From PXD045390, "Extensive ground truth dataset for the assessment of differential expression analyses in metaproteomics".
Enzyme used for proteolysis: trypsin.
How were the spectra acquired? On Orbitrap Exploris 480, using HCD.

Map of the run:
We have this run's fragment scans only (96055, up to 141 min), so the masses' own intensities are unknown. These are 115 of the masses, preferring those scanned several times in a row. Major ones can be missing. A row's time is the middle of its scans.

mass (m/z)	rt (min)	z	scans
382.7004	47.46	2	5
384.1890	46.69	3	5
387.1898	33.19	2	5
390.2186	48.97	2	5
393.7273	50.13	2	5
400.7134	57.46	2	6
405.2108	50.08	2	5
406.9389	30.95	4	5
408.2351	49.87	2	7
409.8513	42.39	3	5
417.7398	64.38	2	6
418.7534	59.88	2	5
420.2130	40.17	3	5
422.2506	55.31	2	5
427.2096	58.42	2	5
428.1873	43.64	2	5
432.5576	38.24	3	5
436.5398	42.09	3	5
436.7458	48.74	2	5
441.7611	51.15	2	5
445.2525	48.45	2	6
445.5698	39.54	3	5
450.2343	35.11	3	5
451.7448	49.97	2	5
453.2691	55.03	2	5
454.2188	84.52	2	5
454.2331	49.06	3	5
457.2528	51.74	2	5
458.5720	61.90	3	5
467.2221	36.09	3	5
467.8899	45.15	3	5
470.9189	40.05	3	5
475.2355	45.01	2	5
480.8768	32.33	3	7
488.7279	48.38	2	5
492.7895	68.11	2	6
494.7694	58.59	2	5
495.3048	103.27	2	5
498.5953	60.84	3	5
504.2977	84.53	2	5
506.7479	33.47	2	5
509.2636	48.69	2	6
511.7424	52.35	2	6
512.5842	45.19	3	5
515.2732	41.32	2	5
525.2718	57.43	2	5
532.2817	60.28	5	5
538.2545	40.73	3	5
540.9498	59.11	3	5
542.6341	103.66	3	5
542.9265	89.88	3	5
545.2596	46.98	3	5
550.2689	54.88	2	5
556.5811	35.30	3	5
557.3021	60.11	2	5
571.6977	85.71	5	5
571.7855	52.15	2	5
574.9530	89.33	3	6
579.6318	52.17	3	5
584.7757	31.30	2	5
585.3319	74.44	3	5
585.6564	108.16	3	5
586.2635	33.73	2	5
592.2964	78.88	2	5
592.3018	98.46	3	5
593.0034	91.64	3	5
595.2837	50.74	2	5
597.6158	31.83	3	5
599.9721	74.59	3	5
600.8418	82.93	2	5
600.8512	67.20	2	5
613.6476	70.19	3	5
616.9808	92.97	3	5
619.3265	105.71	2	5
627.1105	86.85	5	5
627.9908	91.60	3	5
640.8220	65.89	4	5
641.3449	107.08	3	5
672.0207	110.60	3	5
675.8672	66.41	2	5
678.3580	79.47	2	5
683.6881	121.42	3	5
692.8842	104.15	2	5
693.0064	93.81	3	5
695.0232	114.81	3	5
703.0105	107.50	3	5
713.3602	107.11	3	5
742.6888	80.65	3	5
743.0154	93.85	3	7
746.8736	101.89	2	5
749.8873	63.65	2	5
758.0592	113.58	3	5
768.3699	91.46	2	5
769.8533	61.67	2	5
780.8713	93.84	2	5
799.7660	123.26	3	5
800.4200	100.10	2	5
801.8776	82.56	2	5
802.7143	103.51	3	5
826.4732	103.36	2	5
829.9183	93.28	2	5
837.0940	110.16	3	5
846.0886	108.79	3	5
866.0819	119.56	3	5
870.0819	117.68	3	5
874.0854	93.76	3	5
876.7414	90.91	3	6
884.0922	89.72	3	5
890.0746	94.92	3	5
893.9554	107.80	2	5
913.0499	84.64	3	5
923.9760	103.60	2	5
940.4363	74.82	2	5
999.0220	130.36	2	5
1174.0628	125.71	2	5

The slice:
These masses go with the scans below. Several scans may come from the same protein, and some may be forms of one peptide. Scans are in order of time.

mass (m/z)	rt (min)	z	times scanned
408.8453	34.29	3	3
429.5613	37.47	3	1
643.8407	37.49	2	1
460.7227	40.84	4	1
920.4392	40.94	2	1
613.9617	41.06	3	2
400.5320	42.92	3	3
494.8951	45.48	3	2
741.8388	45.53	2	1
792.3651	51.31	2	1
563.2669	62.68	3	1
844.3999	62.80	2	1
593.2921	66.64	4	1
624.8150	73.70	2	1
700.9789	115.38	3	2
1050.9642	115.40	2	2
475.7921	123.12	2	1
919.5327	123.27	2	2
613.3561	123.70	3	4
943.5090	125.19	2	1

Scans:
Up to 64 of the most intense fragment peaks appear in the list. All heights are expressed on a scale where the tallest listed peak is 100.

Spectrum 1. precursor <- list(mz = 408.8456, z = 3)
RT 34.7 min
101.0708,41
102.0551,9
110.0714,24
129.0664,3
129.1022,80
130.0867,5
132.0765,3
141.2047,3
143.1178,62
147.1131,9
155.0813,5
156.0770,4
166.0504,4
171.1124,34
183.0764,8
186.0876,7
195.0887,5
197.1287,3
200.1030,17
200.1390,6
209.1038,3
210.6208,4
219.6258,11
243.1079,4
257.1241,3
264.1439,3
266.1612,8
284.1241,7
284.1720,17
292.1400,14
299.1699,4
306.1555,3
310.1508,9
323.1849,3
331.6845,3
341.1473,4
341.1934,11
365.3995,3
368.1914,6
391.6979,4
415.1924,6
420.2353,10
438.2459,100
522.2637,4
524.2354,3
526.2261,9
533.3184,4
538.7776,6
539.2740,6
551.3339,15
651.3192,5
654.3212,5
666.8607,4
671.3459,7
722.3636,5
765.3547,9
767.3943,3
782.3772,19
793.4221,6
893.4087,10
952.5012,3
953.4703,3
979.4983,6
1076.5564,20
Likeliest peptide: unassigned
Some peaks fit a peptide that may have been co-isolated: VAQGAKPGEGGQLPGHK (4+, m/z 408.47): y1 147.1131, b2 171.1124, y2 284.1720, b3 299.1699, y3 341.1934, y4 438.2459, y5 551.3339, y10 979.4983

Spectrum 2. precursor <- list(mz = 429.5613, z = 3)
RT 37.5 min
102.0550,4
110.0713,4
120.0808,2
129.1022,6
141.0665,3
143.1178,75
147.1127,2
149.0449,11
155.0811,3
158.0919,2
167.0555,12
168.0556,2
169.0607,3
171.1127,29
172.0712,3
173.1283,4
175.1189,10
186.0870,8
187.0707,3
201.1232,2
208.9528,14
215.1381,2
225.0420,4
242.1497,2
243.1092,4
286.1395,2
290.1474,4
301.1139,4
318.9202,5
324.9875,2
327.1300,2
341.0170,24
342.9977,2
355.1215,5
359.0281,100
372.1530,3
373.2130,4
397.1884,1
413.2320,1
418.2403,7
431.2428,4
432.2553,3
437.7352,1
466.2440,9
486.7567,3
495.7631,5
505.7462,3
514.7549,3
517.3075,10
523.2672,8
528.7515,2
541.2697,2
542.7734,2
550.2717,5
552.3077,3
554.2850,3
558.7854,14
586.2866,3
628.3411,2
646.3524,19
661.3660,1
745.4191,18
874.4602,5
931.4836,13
Likeliest peptide: AVANGEVEVKDR (secure)
From: Proline--tRNA ligase (proS, Q1MIJ6, Rhizobium johnstonii)
Ions assigned:
- 102.0550: Imm-E
- 143.1178: a2
- 158.0919: y1-NH3
- 169.0607: GE-H2O internal
- 171.1127: b2
- 172.0712: NG internal
- 175.1189: y1
- 186.0870: AN internal
- 187.0707: GE internal
- 242.1497: b3
- 243.1092: ANG internal
- 286.1395: GEV internal
- 290.1474: y2
- 301.1139: NGE internal
- 372.1530: ANGE internal
- 373.2130: y6^2
- 418.2403: y3
- 437.7352: y7^2
- 466.2440: y8^2
- 514.7549: y9-NH3^2
- 517.3075: y4
- 523.2672: y9^2
- 550.2717: y10-NH3^2
- 558.7854: y10^2
- 628.3411: y5-H2O
- 646.3524: y5
- 745.4191: y6
- 874.4602: y7
- 931.4836: y8

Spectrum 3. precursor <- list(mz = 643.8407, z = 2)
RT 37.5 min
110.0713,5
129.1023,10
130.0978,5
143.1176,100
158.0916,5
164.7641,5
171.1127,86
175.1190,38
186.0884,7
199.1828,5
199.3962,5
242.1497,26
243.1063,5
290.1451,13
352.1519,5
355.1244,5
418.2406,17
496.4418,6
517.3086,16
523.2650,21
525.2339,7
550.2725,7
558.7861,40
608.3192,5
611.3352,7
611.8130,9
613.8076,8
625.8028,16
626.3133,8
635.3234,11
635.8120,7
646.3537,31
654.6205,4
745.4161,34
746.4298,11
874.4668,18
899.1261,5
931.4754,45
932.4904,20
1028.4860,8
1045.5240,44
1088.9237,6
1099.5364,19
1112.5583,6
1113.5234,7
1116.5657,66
The same neutral mass as scan 2, in a different charge state and at about the same time. Recurring here: scan 2's y3, y4, y5, y6, y7, y8, y9^2 and y10^2.
Likeliest peptide: AVANGEVEVKDR (secure)
From: Proline--tRNA ligase (proS, Q1MIJ6, Rhizobium johnstonii)
Ions assigned:
- 143.1176: a2
- 158.0916: y1-NH3
- 171.1127: b2
- 175.1190: y1
- 186.0884: AN internal
- 242.1497: b3
- 243.1063: ANG internal
- 290.1451: y2
- 418.2406: y3
- 517.3086: y4
- 523.2650: y9^2
- 525.2339: b6-NH3
- 550.2725: y10-NH3^2
- 558.7861: y10^2
- 608.3192: y11^2
- 635.3234: prec-NH3^2
- 646.3537: y5
- 745.4161: y6
- 874.4668: y7
- 931.4754: y8
- 1045.5240: y9
- 1099.5364: y10-NH3
- 1112.5583: b11
- 1116.5657: y10

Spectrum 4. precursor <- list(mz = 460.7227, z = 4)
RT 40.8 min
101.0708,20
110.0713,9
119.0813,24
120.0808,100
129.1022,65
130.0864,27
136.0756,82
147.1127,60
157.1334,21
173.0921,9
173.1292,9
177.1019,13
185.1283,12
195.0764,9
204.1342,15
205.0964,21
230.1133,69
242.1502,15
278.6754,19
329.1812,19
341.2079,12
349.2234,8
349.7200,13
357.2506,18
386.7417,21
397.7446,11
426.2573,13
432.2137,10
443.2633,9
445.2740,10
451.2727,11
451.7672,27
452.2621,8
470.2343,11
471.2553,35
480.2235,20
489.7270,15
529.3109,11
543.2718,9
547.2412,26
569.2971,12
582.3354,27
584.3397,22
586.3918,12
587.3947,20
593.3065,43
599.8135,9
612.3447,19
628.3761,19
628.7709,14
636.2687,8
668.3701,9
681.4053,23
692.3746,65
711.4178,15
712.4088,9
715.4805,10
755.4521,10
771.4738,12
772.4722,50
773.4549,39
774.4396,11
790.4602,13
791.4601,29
Likeliest peptide: AGKDVLYDDTDDRAGTK (probable)
From: Proline--tRNA ligase (proS, Q1MIJ6, Rhizobium johnstonii)
Ions assigned:
- 101.0708: a2
- 120.0808: b3-H2O^2
- 129.1022: y1-H2O
- 130.0864: y1-NH3
- 136.0756: Imm-Y
- 147.1127: y1
- 230.1133: AGT internal
- 432.2137: y8^2
- 443.2633: a5
- 471.2553: b5
- 480.2235: b9-H2O^2
- 489.7270: y9^2
- 547.2412: y10^2
- 584.3397: b6
- 628.7709: y11^2
Further peaks fit a co-eluting peptide: LIRNDVVVHEGK (3+, m/z 460.26): y2 204.1342, y4 470.2343, b5 612.3447, y6 668.3701, b6 711.4178

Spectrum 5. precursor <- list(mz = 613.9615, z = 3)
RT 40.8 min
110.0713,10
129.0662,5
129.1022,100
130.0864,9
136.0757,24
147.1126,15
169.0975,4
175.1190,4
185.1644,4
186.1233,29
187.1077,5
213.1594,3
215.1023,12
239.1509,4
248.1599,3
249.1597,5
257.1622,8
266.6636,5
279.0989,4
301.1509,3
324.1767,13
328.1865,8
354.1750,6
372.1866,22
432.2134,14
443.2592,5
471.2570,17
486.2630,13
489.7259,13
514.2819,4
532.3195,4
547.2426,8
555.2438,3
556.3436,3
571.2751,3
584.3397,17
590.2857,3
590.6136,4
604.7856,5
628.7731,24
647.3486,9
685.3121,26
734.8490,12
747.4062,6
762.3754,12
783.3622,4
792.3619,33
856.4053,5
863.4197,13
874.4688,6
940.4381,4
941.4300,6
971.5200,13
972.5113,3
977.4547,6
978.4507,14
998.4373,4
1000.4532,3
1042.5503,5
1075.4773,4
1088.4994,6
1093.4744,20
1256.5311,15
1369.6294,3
Same neutral mass as scan 4, at another charge and at about the same time. The peaks in common include scan 4's b5, b6, y1, y8^2, y9^2, y10^2 and y11^2.
Likeliest peptide: AGKDVLYDDTDDRAGTK (secure)
From: Proline--tRNA ligase (proS, Q1MIJ6, Rhizobium johnstonii)
Ions assigned:
- 129.0662: b2
- 129.1022: y1-H2O
- 130.0864: y1-NH3
- 136.0757: Imm-Y
- 147.1126: y1
- 185.1644: VL-CO internal
- 186.1233: GK internal
- 187.1077: DV-CO internal
- 213.1594: VL internal
- 215.1023: DV internal
- 239.1509: b3-H2O
- 248.1599: y2
- 257.1622: b3
- 266.6636: y5^2
- 279.0989: YD internal
- 301.1509: GKD internal
- 324.1767: y6^2
- 328.1865: DVL internal
- 354.1750: b4-H2O
- 372.1866: b4
- 432.2134: y8^2
- 443.2592: a5
- 471.2570: b5
- 489.7259: y9^2
- 532.3195: y5
- 547.2426: y10^2
- 556.3436: a6
- 571.2751: y15^3
- 584.3397: b6
- 590.2857: y16^3
- 628.7731: y11^2
- 647.3486: y6
- 685.3121: y12^2
- 734.8490: y13^2
- 747.4062: b7
- 762.3754: y7
- 783.3622: y14-H2O^2
- 792.3619: y14^2
- 856.4053: y15^2
- 863.4197: y8
- 977.4547: b9
- 978.4507: y9
- 1075.4773: y10-H2O
- 1093.4744: y10
- 1256.5311: y11
- 1369.6294: y12

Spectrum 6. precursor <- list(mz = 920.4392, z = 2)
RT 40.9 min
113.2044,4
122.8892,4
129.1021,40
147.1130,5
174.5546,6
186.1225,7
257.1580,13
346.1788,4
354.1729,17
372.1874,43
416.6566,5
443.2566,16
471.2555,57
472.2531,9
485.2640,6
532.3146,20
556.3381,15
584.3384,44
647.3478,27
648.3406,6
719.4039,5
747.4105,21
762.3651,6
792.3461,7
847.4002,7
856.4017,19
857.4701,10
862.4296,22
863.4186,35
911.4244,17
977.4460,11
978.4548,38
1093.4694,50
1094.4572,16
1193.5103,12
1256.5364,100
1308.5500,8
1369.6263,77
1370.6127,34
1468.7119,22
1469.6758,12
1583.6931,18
Same neutral mass as scan 5, in a different charge state and at about the same time. Recurring here: scan 5's y6, y7, y8, y9, y10, y11, y12 and y15^2.
Likeliest peptide: AGKDVLYDDTDDRAGTK (secure)
From: Proline--tRNA ligase (proS, Q1MIJ6, Rhizobium johnstonii)
Ions assigned:
- 129.1021: y1-H2O
- 147.1130: y1
- 186.1225: GK internal
- 257.1580: b3
- 354.1729: b4-H2O
- 372.1874: b4
- 443.2566: a5
- 471.2555: b5
- 532.3146: y5
- 584.3384: b6
- 647.3478: y6
- 719.4039: a7
- 747.4105: b7
- 762.3651: y7
- 847.4002: b16^2
- 856.4017: y15^2
- 862.4296: b8
- 863.4186: y8
- 911.4244: prec-H2O^2
- 977.4460: b9
- 978.4548: y9
- 1093.4694: y10
- 1193.5103: b11
- 1256.5364: y11
- 1308.5500: b12
- 1369.6263: y12
- 1468.7119: y13
- 1583.6931: y14

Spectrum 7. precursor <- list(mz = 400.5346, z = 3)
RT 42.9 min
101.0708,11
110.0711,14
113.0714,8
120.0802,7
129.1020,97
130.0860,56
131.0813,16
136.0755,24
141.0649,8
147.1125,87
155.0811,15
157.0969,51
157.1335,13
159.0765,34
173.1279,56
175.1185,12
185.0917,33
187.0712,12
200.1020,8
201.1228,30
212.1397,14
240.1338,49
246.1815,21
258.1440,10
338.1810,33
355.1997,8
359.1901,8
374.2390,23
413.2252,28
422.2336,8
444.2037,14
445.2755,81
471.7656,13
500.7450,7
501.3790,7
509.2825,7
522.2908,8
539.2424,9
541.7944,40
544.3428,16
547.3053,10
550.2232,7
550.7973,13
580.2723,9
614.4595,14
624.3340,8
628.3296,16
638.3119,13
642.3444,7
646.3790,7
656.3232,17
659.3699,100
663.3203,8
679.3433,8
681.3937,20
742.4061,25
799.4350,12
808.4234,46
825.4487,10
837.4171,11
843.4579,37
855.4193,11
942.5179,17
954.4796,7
Likeliest peptide: no reliable match

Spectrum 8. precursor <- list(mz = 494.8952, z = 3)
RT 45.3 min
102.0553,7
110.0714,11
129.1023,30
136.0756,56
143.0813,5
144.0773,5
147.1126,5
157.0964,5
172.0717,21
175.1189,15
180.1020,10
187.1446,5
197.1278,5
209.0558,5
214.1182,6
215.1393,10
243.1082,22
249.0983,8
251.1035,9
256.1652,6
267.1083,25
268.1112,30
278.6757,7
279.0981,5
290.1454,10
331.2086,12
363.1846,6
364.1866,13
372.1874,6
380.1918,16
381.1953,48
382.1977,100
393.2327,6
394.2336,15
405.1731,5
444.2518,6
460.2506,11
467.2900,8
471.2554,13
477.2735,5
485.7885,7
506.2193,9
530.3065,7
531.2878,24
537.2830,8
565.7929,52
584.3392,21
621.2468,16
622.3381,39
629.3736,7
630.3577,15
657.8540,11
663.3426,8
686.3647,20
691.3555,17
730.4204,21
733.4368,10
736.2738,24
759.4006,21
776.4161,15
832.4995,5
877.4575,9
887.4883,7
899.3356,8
Compared with scan 5, the neutral mass is about 357.20 Da lighter. Shared peaks include scan 5's b4, b5 and b6. Shifted by that mass: scan 5's y5 to 175.1189 (y1 here), y6 to 290.1454 (y2 here), y7 to 405.1731 (y3 here), y8 to 506.2193 (y4 here), y9 to 621.2468 (y5 here).
Likeliest peptide: AGKDVLYDDTDDR (secure)
From: Proline--tRNA ligase (proS, Q1MIJ6, Rhizobium johnstonii)
Ions assigned:
- 136.0756: Imm-Y
- 175.1189: y1
- 290.1454: y2
- 372.1874: b4
- 405.1731: y3
- 471.2554: b5
- 506.2193: y4
- 584.3392: b6
- 621.2468: y5
- 736.2738: y6
- 899.3356: y7

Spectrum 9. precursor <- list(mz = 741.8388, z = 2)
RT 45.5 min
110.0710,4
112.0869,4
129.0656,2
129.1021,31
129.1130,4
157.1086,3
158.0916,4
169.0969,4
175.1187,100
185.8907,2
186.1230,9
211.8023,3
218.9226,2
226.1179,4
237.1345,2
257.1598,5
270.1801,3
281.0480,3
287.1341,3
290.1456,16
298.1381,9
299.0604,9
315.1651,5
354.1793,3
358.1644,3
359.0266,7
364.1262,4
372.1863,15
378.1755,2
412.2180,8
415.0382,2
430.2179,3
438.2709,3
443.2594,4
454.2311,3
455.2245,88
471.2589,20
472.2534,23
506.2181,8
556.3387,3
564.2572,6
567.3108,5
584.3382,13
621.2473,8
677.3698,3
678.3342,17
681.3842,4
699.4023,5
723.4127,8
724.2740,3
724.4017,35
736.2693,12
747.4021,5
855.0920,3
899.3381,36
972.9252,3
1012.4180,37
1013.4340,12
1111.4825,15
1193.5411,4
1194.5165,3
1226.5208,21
The same neutral mass as scan 8, at another charge and at about the same time. Recurring here: that scan's b5, b6, y1, y2, y4, y5, y6 and y7.
Likeliest peptide: AGKDVLYDDTDDR (secure)
From: Proline--tRNA ligase (proS, Q1MIJ6, Rhizobium johnstonii)
Ions assigned:
- 112.0869: Imm-R-NH3
- 129.0656: b2
- 129.1130: Imm-R
- 157.1086: y1-H2O
- 158.0916: y1-NH3
- 175.1187: y1
- 186.1230: GK internal
- 257.1598: b3
- 290.1456: y2
- 354.1793: b4-H2O
- 372.1863: b4
- 443.2594: a5
- 454.2311: b5-NH3
- 471.2589: b5
- 506.2181: y4
- 567.3108: b6-NH3
- 584.3382: b6
- 621.2473: y5
- 736.2693: y6
- 747.4021: b7
- 899.3381: y7
- 1012.4180: y8
- 1111.4825: y9
- 1193.5411: b11
- 1226.5208: y10

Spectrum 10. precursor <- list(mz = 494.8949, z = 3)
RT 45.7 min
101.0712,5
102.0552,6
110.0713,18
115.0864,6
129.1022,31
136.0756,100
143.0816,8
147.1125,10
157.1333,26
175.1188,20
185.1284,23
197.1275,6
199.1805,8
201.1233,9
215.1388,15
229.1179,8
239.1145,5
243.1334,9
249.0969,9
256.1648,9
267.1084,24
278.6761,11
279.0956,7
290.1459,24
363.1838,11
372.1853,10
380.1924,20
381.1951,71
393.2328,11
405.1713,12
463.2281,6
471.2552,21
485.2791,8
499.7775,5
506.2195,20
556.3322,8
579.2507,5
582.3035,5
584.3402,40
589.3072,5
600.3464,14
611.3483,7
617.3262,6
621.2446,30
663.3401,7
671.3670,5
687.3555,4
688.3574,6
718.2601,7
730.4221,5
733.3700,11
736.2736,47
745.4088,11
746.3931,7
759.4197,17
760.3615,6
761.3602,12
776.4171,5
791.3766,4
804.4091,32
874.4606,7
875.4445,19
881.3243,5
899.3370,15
Same neutral mass as scan 9, in a different charge state and at about the same time. The peaks in common include that scan's b5, b6, y1, y2, y4, y5, y6 and y7.
Likeliest peptide: AGKDVLYDDTDDR (secure)
From: Proline--tRNA ligase (proS, Q1MIJ6, Rhizobium johnstonii)
Ions assigned:
- 101.0712: a2
- 136.0756: Imm-Y
- 175.1188: y1
- 290.1459: y2
- 372.1853: b4
- 405.1713: y3
- 471.2552: b5
- 506.2195: y4
- 584.3402: b6
- 621.2446: y5
- 718.2601: y6-H2O
- 736.2736: y6
- 881.3243: y7-H2O
- 899.3370: y7
Further peaks fit a co-eluting peptide: LAATDAEAVK (2+, m/z 494.77): y1 147.1125, b2 185.1284, b3 256.1648, y7 733.3700, y8 804.4091, y9 875.4445

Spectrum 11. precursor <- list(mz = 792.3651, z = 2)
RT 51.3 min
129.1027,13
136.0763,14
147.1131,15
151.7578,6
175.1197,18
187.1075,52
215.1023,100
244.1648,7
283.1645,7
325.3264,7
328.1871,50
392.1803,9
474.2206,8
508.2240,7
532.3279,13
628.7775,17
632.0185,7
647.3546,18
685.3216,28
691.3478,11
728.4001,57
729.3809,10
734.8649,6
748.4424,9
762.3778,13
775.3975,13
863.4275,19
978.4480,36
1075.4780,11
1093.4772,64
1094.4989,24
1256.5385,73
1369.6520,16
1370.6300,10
Compared with scan 4, the neutral mass is about 256.15 Da lighter. The peaks in common include that scan's y1 and y11^2. Shifted by that mass: scan 4's b5 to 215.1023 (b2 here), b6 to 328.1871 (b3 here).
Likeliest peptide: DVLYDDTDDRAGTK (secure)
From: Proline--tRNA ligase (proS, Q1MIJ6, Rhizobium johnstonii)
Ions assigned:
- 129.1027: y1-H2O
- 136.0763: Imm-Y
- 147.1131: y1
- 187.1075: a2
- 215.1023: b2
- 328.1871: b3
- 392.1803: LYD internal
- 532.3279: y5
- 628.7775: y11^2
- 647.3546: y6
- 685.3216: y12^2
- 762.3778: y7
- 863.4275: y8
- 978.4480: y9
- 1075.4780: y10-H2O
- 1093.4772: y10
- 1256.5385: y11

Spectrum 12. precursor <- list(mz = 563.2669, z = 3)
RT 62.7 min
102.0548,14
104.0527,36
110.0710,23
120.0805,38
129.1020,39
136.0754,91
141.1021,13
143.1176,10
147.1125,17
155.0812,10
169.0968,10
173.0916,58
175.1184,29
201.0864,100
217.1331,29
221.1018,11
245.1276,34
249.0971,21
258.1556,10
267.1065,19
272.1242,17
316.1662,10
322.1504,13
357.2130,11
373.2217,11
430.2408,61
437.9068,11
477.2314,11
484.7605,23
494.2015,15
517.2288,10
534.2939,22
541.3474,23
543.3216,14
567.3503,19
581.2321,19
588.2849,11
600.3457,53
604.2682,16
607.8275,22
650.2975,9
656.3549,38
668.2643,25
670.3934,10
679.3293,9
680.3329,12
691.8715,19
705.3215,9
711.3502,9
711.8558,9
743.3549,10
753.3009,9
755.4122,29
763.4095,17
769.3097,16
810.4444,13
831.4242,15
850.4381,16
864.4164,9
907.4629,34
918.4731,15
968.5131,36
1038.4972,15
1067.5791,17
Likeliest peptide: EHFVHMGSYGIGPTR (probable)
From: Proline--tRNA ligase (proS, Q1MIJ6, Rhizobium johnstonii)
Ions assigned:
- 102.0548: a1
- 104.0527: Imm-M
- 110.0710: Imm-H
- 120.0805: Imm-F
- 136.0754: Imm-Y
- 175.1184: y1
- 249.0971: b2-H2O
- 258.1556: y2-H2O
- 267.1065: b2
- 373.2217: y3
- 430.2408: y4
- 543.3216: y5
- 588.2849: y11^2
- 600.3457: y6
- 650.2975: b5
- 711.3502: y13^2
- 711.8558: y13^2 M+1
- 763.4095: y7
- 850.4381: y8
- 907.4629: y9
- 1038.4972: y10

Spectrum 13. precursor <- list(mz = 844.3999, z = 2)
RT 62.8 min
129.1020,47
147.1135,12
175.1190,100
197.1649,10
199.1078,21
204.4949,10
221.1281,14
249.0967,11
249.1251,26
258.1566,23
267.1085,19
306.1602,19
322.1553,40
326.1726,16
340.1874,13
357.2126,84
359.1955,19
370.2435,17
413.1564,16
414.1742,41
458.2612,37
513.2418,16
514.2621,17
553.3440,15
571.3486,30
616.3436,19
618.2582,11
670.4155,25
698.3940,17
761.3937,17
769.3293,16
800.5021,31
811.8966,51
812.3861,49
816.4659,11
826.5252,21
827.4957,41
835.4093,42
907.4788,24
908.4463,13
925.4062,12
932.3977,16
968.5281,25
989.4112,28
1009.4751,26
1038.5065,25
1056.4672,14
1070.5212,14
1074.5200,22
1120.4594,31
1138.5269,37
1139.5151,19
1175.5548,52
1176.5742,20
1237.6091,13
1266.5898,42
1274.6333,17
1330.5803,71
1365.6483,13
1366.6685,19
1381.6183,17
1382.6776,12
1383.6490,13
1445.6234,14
Same neutral mass as scan 12, at another charge and at about the same time. The peaks in common include scan 12's b2, y1, y9 and y10.
Likeliest peptide: EHFVHMGSYGIGPTR (probable) / KIDPIMGYTSSGDM[+15.9949]R with an M+1 precursor (outside chance)
Another sequence also explains some of the peaks.
From: Proline--tRNA ligase (proS, Q1MIJ6, Rhizobium johnstonii)
Ions assigned (top candidate):
- 175.1190: y1
- 249.0967: b2-H2O
- 258.1566: y2-H2O
- 267.1085: b2
- 414.1742: b3
- 513.2418: b4
- 835.4093: prec-H2O^2
- 907.4788: y9
- 925.4062: b8
- 1038.5065: y10
- 1175.5548: y11
- 1274.6333: y12

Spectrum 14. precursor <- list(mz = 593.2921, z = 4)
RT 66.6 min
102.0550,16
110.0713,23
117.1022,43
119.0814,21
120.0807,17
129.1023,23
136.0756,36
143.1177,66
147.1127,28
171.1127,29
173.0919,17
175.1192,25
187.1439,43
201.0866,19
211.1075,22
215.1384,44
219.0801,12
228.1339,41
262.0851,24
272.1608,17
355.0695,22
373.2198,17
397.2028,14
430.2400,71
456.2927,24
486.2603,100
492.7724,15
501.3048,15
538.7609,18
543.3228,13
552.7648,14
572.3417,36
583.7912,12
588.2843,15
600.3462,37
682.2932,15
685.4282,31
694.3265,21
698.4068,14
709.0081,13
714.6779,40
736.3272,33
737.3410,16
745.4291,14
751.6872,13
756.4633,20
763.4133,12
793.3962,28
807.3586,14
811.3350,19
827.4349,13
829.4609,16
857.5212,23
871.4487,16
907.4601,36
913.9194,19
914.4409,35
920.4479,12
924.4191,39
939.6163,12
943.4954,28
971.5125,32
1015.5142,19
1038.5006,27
Likeliest peptide: VQGPDGKEHFVHMGSYGIGPTR with an M+1 precursor (probable)
From: Proline--tRNA ligase (proS, Q1MIJ6, Rhizobium johnstonii)
Ions assigned:
- 102.0550: Imm-E
- 110.0713: Imm-H
- 120.0807: Imm-F
- 136.0756: Imm-Y
- 175.1192: y1
- 211.1075: b2-NH3
- 228.1339: b2
- 373.2198: y3
- 430.2400: y4
- 543.3228: y5
- 588.2843: y11^2
- 600.3462: y6
- 714.6779: y20^3
- 763.4133: y7
- 907.4601: y9
- 913.9194: b17^2
- 1038.5006: y10

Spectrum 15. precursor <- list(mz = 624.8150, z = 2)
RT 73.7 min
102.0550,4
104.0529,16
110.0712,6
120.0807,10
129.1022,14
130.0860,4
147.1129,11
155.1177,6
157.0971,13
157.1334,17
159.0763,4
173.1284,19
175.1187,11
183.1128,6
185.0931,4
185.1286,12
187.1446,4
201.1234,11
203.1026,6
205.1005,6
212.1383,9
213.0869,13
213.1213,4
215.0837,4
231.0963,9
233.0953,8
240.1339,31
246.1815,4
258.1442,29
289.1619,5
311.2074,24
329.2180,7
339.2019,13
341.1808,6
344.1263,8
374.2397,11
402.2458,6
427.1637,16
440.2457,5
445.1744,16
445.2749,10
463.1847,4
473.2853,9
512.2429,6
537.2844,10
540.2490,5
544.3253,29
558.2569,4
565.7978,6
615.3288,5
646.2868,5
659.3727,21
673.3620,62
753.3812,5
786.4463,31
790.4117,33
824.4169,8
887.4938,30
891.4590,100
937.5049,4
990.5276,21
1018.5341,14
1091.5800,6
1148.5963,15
Likeliest peptide: ETMTIEAAINR (secure)
From: Proline--tRNA ligase (proS, Q1MIJ6, Rhizobium johnstonii)
Ions assigned:
- 102.0550: a1
- 104.0529: Imm-M
- 175.1187: y1
- 203.1026: a2
- 213.0869: b2-H2O
- 231.0963: b2
- 289.1619: y2
- 344.1263: b3-H2O
- 402.2458: y3
- 445.1744: b4-H2O
- 463.1847: b4
- 473.2853: y4
- 544.3253: y5
- 558.2569: b5-H2O
- 673.3620: y6
- 786.4463: y7
- 887.4938: y8
- 1018.5341: y9
Further peaks fit a co-eluting peptide: VGTVTMDVAGAVK (2+, m/z 624.34): y1 147.1129, b2 157.0971, y2 246.1815, b3 258.1442, y4 374.2397, y5 445.2749, y7 659.3727, y8 790.4117, y9 891.4590, y10 990.5276, y11 1091.5800, y12 1148.5963

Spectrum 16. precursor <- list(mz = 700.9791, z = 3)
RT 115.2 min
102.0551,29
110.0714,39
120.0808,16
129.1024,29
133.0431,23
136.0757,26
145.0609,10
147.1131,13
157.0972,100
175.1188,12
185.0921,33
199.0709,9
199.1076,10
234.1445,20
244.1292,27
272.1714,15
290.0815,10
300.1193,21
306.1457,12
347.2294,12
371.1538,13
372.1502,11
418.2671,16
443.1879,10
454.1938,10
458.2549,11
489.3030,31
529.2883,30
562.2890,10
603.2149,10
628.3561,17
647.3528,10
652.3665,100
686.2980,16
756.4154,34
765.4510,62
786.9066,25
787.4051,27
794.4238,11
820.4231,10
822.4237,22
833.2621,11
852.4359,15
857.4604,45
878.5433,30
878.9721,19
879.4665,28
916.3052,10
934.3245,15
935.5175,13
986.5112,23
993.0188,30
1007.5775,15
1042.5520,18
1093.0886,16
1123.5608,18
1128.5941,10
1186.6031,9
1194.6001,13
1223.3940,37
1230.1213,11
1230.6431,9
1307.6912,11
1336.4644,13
Likeliest peptide: AGDQAC[+57.0215]DDTC[+57.0215]ELIYAALSK (secure)
From: Proline--tRNA ligase (proS, Q1MIJ6, Rhizobium johnstonii)
Ions assigned:
- 102.0551: Imm-E
- 129.1024: y1-H2O
- 133.0431: Imm-C(cam)
- 136.0757: Imm-Y
- 147.1131: y1
- 234.1445: y2
- 306.1457: YAA internal
- 347.2294: y3
- 372.1502: b4
- 418.2671: y4
- 443.1879: b5
- 489.3030: y5
- 603.2149: b6
- 652.3665: y6
- 765.4510: y7
- 878.5433: y8
- 916.3052: b9-H2O
- 934.3245: b9
- 1007.5775: y9
- 1223.3940: b11
- 1336.4644: b12
Further peaks fit a co-eluting peptide: VGSPSDATVDILAHQLAHETGAVAWPR (4+, m/z 700.36): b2 157.0972, y1 175.1188, b3 244.1292, y2 272.1714, y4 529.2883, y5 628.3561, y7 756.4154, y8 857.4604, y9 986.5112, y10 1123.5608, y11 1194.6001, y12 1307.6912

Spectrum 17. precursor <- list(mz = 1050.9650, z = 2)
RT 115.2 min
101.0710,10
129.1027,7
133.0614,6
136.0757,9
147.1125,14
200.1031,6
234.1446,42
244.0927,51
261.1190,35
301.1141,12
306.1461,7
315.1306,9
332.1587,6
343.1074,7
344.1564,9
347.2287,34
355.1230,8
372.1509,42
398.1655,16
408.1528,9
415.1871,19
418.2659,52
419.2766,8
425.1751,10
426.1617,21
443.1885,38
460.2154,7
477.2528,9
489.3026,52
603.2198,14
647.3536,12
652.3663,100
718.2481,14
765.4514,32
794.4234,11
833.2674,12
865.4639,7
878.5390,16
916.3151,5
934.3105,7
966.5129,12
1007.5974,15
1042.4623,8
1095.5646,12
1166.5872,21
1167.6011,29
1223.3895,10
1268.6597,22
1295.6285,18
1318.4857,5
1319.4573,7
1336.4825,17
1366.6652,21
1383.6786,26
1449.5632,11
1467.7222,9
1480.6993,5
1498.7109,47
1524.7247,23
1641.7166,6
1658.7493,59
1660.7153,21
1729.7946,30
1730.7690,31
Same neutral mass as scan 16, in a different charge state and at about the same time. The peaks in common include that scan's y1, y2, y3, y4, y5, y6, y7 and y8.
Likeliest peptide: AGDQAC[+57.0215]DDTC[+57.0215]ELIYAALSK (secure)
From: Proline--tRNA ligase (proS, Q1MIJ6, Rhizobium johnstonii)
Ions assigned:
- 101.0710: a2
- 129.1027: y1-H2O
- 136.0757: Imm-Y
- 147.1125: y1
- 200.1031: QA internal
- 234.1446: y2
- 244.0927: b3
- 301.1141: GDQ internal
- 306.1461: YAA internal
- 315.1306: DQA internal
- 344.1564: a4
- 347.2287: y3
- 355.1230: b4-NH3
- 372.1509: b4
- 418.2659: y4
- 425.1751: b5-H2O
- 426.1617: b5-NH3
- 443.1885: b5
- 489.3026: y5
- 603.2198: b6
- 652.3663: y6
- 718.2481: b7
- 765.4514: y7
- 833.2674: b8
- 878.5390: y8
- 916.3151: b9-H2O
- 934.3105: b9
- 1167.6011: y10
- 1223.3895: b11
- 1268.6597: y11
- 1319.4573: b12-NH3
- 1336.4825: b12
- 1366.6652: y12-NH3
- 1383.6786: y12
- 1449.5632: b13
- 1480.6993: y13-H2O
- 1498.7109: y13
- 1641.7166: y14-NH3
- 1658.7493: y14
Further peaks fit a co-eluting peptide: ADIDYGTAEAETAFGIC[+57.0215]GIK (2+, m/z 1051.49): y6 647.3536, y7 794.4234, y8 865.4639, y9 966.5129, y11 1166.5872, y12 1295.6285, y14 1467.7222

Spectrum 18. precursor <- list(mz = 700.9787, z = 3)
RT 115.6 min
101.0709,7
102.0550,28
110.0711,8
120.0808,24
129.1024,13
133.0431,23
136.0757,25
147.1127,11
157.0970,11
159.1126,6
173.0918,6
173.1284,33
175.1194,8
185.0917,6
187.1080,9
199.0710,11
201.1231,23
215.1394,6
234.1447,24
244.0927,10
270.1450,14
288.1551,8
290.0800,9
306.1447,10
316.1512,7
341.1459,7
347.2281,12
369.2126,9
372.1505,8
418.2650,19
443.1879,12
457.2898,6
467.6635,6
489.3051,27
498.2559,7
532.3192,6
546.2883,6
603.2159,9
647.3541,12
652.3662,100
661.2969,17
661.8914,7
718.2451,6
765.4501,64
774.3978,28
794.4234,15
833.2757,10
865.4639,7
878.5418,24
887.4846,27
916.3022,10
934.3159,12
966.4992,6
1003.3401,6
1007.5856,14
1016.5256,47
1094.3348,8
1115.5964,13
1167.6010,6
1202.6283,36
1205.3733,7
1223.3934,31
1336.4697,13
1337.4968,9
Same neutral mass as scan 17, at another charge and at about the same time. The peaks in common include scan 17's y2, y3, y4, y5, y6, y7, y8 and y10.
Likeliest peptide: AGDQAC[+57.0215]DDTC[+57.0215]ELIYAALSK (secure)
From: Proline--tRNA ligase (proS, Q1MIJ6, Rhizobium johnstonii)
Ions assigned:
- 101.0709: a2
- 102.0550: Imm-E
- 129.1024: y1-H2O
- 133.0431: Imm-C(cam)
- 136.0757: Imm-Y
- 147.1127: y1
- 201.1231: y4-NH3^2
- 234.1447: y2
- 244.0927: b3
- 290.0800: C[+57.0215]E internal
- 306.1447: YAA internal
- 347.2281: y3
- 372.1505: b4
- 418.2650: y4
- 443.1879: b5
- 489.3051: y5
- 603.2159: b6
- 652.3662: y6
- 718.2451: b7
- 765.4501: y7
- 833.2757: b8
- 878.5418: y8
- 916.3022: b9-H2O
- 934.3159: b9
- 1007.5856: y9
- 1167.6010: y10
- 1205.3733: b11-H2O
- 1223.3934: b11
- 1336.4697: b12
Further peaks fit a co-eluting peptide: SLSVELLDELER (2+, m/z 701.87): y1 175.1194, b3 288.1551, y4 546.2883, y6 774.3978, y7 887.4846, y8 1016.5256, y9 1115.5964, y10 1202.6283

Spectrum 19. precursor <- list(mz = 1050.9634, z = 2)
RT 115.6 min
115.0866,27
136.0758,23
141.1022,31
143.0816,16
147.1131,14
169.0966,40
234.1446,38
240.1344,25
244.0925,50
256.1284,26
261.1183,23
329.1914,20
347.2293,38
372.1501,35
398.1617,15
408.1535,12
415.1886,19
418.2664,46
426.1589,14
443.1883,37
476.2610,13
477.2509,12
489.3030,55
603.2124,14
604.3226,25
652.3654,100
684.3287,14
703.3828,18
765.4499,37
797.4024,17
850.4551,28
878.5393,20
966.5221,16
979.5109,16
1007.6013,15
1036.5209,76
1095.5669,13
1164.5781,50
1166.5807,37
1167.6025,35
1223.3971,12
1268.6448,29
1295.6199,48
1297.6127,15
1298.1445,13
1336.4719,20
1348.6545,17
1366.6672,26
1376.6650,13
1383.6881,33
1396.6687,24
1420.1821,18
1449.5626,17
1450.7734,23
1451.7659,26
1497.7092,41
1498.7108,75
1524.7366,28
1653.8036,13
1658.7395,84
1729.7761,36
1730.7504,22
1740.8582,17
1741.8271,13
Same neutral mass as scan 18, at another charge and at about the same time. The peaks in common include that scan's y2, y3, y4, y5, y6, y7, y8 and y10.
Likeliest peptide: AGDQAC[+57.0215]DDTC[+57.0215]ELIYAALSK (secure)
From: Proline--tRNA ligase (proS, Q1MIJ6, Rhizobium johnstonii)
Ions assigned:
- 115.0866: AA-CO internal
- 136.0758: Imm-Y
- 143.0816: AA internal
- 147.1131: y1
- 234.1446: y2
- 244.0925: b3
- 347.2293: y3
- 372.1501: b4
- 418.2664: y4
- 426.1589: b5-NH3
- 443.1883: b5
- 489.3030: y5
- 603.2124: b6
- 652.3654: y6
- 765.4499: y7
- 878.5393: y8
- 1167.6025: y10
- 1223.3971: b11
- 1268.6448: y11
- 1336.4719: b12
- 1366.6672: y12-NH3
- 1383.6881: y12
- 1449.5626: b13
- 1498.7108: y13
- 1658.7395: y14
- 1729.7761: y15

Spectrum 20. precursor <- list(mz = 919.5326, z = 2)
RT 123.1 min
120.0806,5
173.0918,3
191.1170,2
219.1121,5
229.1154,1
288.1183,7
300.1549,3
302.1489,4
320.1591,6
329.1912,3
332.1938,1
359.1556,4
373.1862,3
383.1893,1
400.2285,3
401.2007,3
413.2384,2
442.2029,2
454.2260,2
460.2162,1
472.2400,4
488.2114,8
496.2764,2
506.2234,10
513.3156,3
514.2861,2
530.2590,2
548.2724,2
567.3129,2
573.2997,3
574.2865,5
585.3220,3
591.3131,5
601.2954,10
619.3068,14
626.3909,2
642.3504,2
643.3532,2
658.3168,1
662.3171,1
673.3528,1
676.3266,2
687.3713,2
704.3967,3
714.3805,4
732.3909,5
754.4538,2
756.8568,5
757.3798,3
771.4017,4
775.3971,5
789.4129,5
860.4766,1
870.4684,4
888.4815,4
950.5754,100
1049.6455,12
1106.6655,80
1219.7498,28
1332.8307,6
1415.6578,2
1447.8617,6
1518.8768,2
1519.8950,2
Likeliest peptide: FATADLIGVPVQIIAGPR (secure)
From: Proline--tRNA ligase (proS, Q1MIJ6, Rhizobium johnstonii)
Ions assigned:
- 120.0806: Imm-F
- 173.0918: AT internal
- 191.1170: a2
- 219.1121: b2
- 229.1154: DL internal
- 288.1183: TAD internal
- 300.1549: ADL internal
- 302.1489: b3-H2O
- 320.1591: b3
- 329.1912: y3
- 359.1556: ATAD internal
- 373.1862: b4-H2O
- 400.2285: y4
- 401.2007: TADL internal
- 413.2384: ADLI internal
- 488.2114: b5-H2O
- 506.2234: b5
- 513.3156: y5
- 591.3131: a6
- 601.2954: b6-H2O
- 619.3068: b6
- 626.3909: y6
- 704.3967: a7
- 714.3805: b7-H2O
- 732.3909: b7
- 754.4538: y7
- 771.4017: b8-H2O
- 789.4129: b8
- 870.4684: b9-H2O
- 888.4815: b9
- 950.5754: y9
- 1049.6455: y10
- 1106.6655: y11
- 1219.7498: y12
- 1332.8307: y13
- 1447.8617: y14

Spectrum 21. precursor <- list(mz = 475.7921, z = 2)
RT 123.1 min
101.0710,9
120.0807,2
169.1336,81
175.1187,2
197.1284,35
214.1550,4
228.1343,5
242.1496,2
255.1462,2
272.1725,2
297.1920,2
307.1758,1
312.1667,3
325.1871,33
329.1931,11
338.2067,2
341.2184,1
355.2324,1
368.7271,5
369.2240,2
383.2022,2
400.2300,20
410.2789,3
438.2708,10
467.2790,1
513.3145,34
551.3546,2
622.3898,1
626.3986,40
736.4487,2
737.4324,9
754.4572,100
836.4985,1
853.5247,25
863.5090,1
Against scan 20, this peptide measures about 887.48 Da lighter. The peaks in common include scan 20's y3, y4, y5, y6 and y7.
Likeliest peptide: PVQIIAGPR (secure)
From: Proline--tRNA ligase (proS, Q1MIJ6, Rhizobium johnstonii)
Ions assigned:
- 101.0710: Imm-Q
- 169.1336: a2
- 175.1187: y1
- 197.1284: b2
- 214.1550: QI-CO internal
- 228.1343: VQ internal
- 242.1496: QI internal
- 255.1462: y2-NH3
- 272.1725: y2
- 297.1920: a3
- 307.1758: b3-H2O
- 312.1667: y3-NH3
- 325.1871: b3
- 329.1931: y3
- 341.2184: VQI internal
- 355.2324: QII internal
- 383.2022: y4-NH3
- 400.2300: y4
- 410.2789: a4
- 438.2708: b4
- 467.2790: prec-NH3^2
- 513.3145: y5
- 551.3546: b5
- 622.3898: b6
- 626.3986: y6
- 737.4324: y7-NH3
- 754.4572: y7
- 836.4985: y8-NH3
- 853.5247: y8

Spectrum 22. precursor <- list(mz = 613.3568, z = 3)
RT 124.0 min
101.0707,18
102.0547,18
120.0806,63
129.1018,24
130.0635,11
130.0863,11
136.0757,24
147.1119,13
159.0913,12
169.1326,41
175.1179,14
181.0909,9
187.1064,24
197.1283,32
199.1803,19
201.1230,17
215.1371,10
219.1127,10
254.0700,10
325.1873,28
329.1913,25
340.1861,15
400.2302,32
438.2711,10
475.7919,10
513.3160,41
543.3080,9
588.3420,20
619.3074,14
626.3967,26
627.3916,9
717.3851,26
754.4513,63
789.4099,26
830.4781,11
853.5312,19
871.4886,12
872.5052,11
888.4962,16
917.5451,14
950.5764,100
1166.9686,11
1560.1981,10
The same neutral mass as scan 20, in a different charge state. Recurring here: scan 20's b8, b9, y3, y4, y5, y6, y7 and y9.
Likeliest peptide: FATADLIGVPVQIIAGPR (secure)
From: Proline--tRNA ligase (proS, Q1MIJ6, Rhizobium johnstonii)
Ions assigned:
- 101.0707: Imm-Q
- 120.0806: Imm-F
- 169.1326: VP-CO internal
- 175.1179: y1
- 197.1283: VP internal
- 219.1127: b2
- 325.1873: PVQ internal
- 329.1913: y3
- 400.2302: y4
- 438.2711: PVQI internal
- 475.7919: y9^2
- 513.3160: y5
- 619.3074: b6
- 626.3967: y6
- 754.4513: y7
- 789.4099: b8
- 853.5312: y8
- 888.4962: b9
- 950.5764: y9

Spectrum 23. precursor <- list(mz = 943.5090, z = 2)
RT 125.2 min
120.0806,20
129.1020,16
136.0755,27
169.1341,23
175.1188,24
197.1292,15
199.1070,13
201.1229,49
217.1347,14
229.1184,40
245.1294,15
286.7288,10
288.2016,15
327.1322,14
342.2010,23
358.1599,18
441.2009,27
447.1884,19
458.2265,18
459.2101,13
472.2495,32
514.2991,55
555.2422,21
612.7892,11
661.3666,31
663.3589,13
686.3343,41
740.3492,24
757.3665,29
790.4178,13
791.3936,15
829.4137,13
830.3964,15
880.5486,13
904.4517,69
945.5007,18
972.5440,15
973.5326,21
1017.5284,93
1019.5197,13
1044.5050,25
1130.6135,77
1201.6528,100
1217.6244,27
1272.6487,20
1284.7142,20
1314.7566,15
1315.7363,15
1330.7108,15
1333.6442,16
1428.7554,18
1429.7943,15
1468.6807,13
Likeliest peptide: no reliable match

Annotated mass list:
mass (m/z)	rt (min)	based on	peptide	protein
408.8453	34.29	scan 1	unknown	-
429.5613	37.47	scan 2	AVANGEVEVKDR	proS
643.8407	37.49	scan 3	AVANGEVEVKDR	proS
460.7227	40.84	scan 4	AGKDVLYDDTDDRAGTK	proS
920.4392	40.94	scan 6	AGKDVLYDDTDDRAGTK	proS
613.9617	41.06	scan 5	AGKDVLYDDTDDRAGTK	proS
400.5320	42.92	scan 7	unknown	-
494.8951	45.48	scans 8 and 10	AGKDVLYDDTDDR	proS
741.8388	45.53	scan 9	AGKDVLYDDTDDR	proS
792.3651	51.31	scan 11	DVLYDDTDDRAGTK	proS
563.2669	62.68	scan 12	EHFVHMGSYGIGPTR	proS
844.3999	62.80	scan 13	EHFVHMGSYGIGPTR	proS
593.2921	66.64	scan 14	VQGPDGKEHFVHMGSYGIGPTR with an M+1 precursor	proS
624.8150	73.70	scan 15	ETMTIEAAINR	proS
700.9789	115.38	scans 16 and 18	AGDQAC[+57.0215]DDTC[+57.0215]ELIYAALSK	proS
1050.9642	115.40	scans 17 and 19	AGDQAC[+57.0215]DDTC[+57.0215]ELIYAALSK	proS
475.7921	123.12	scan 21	PVQIIAGPR	proS
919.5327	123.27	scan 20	FATADLIGVPVQIIAGPR	proS
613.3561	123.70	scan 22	FATADLIGVPVQIIAGPR	proS
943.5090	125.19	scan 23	unknown	-

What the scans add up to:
- Scans 2, 3, 4, 5, 6, 8, 9, 10, 11, 12, 13, 14, 15, 16, 17, 18, 19, 20, 21 and 22: 10 peptides of Proline--tRNA ligase (proS, Q1MIJ6, Rhizobium johnstonii). These scans cover residues 302-323, 356-421 and 427-437 of its 440 residues.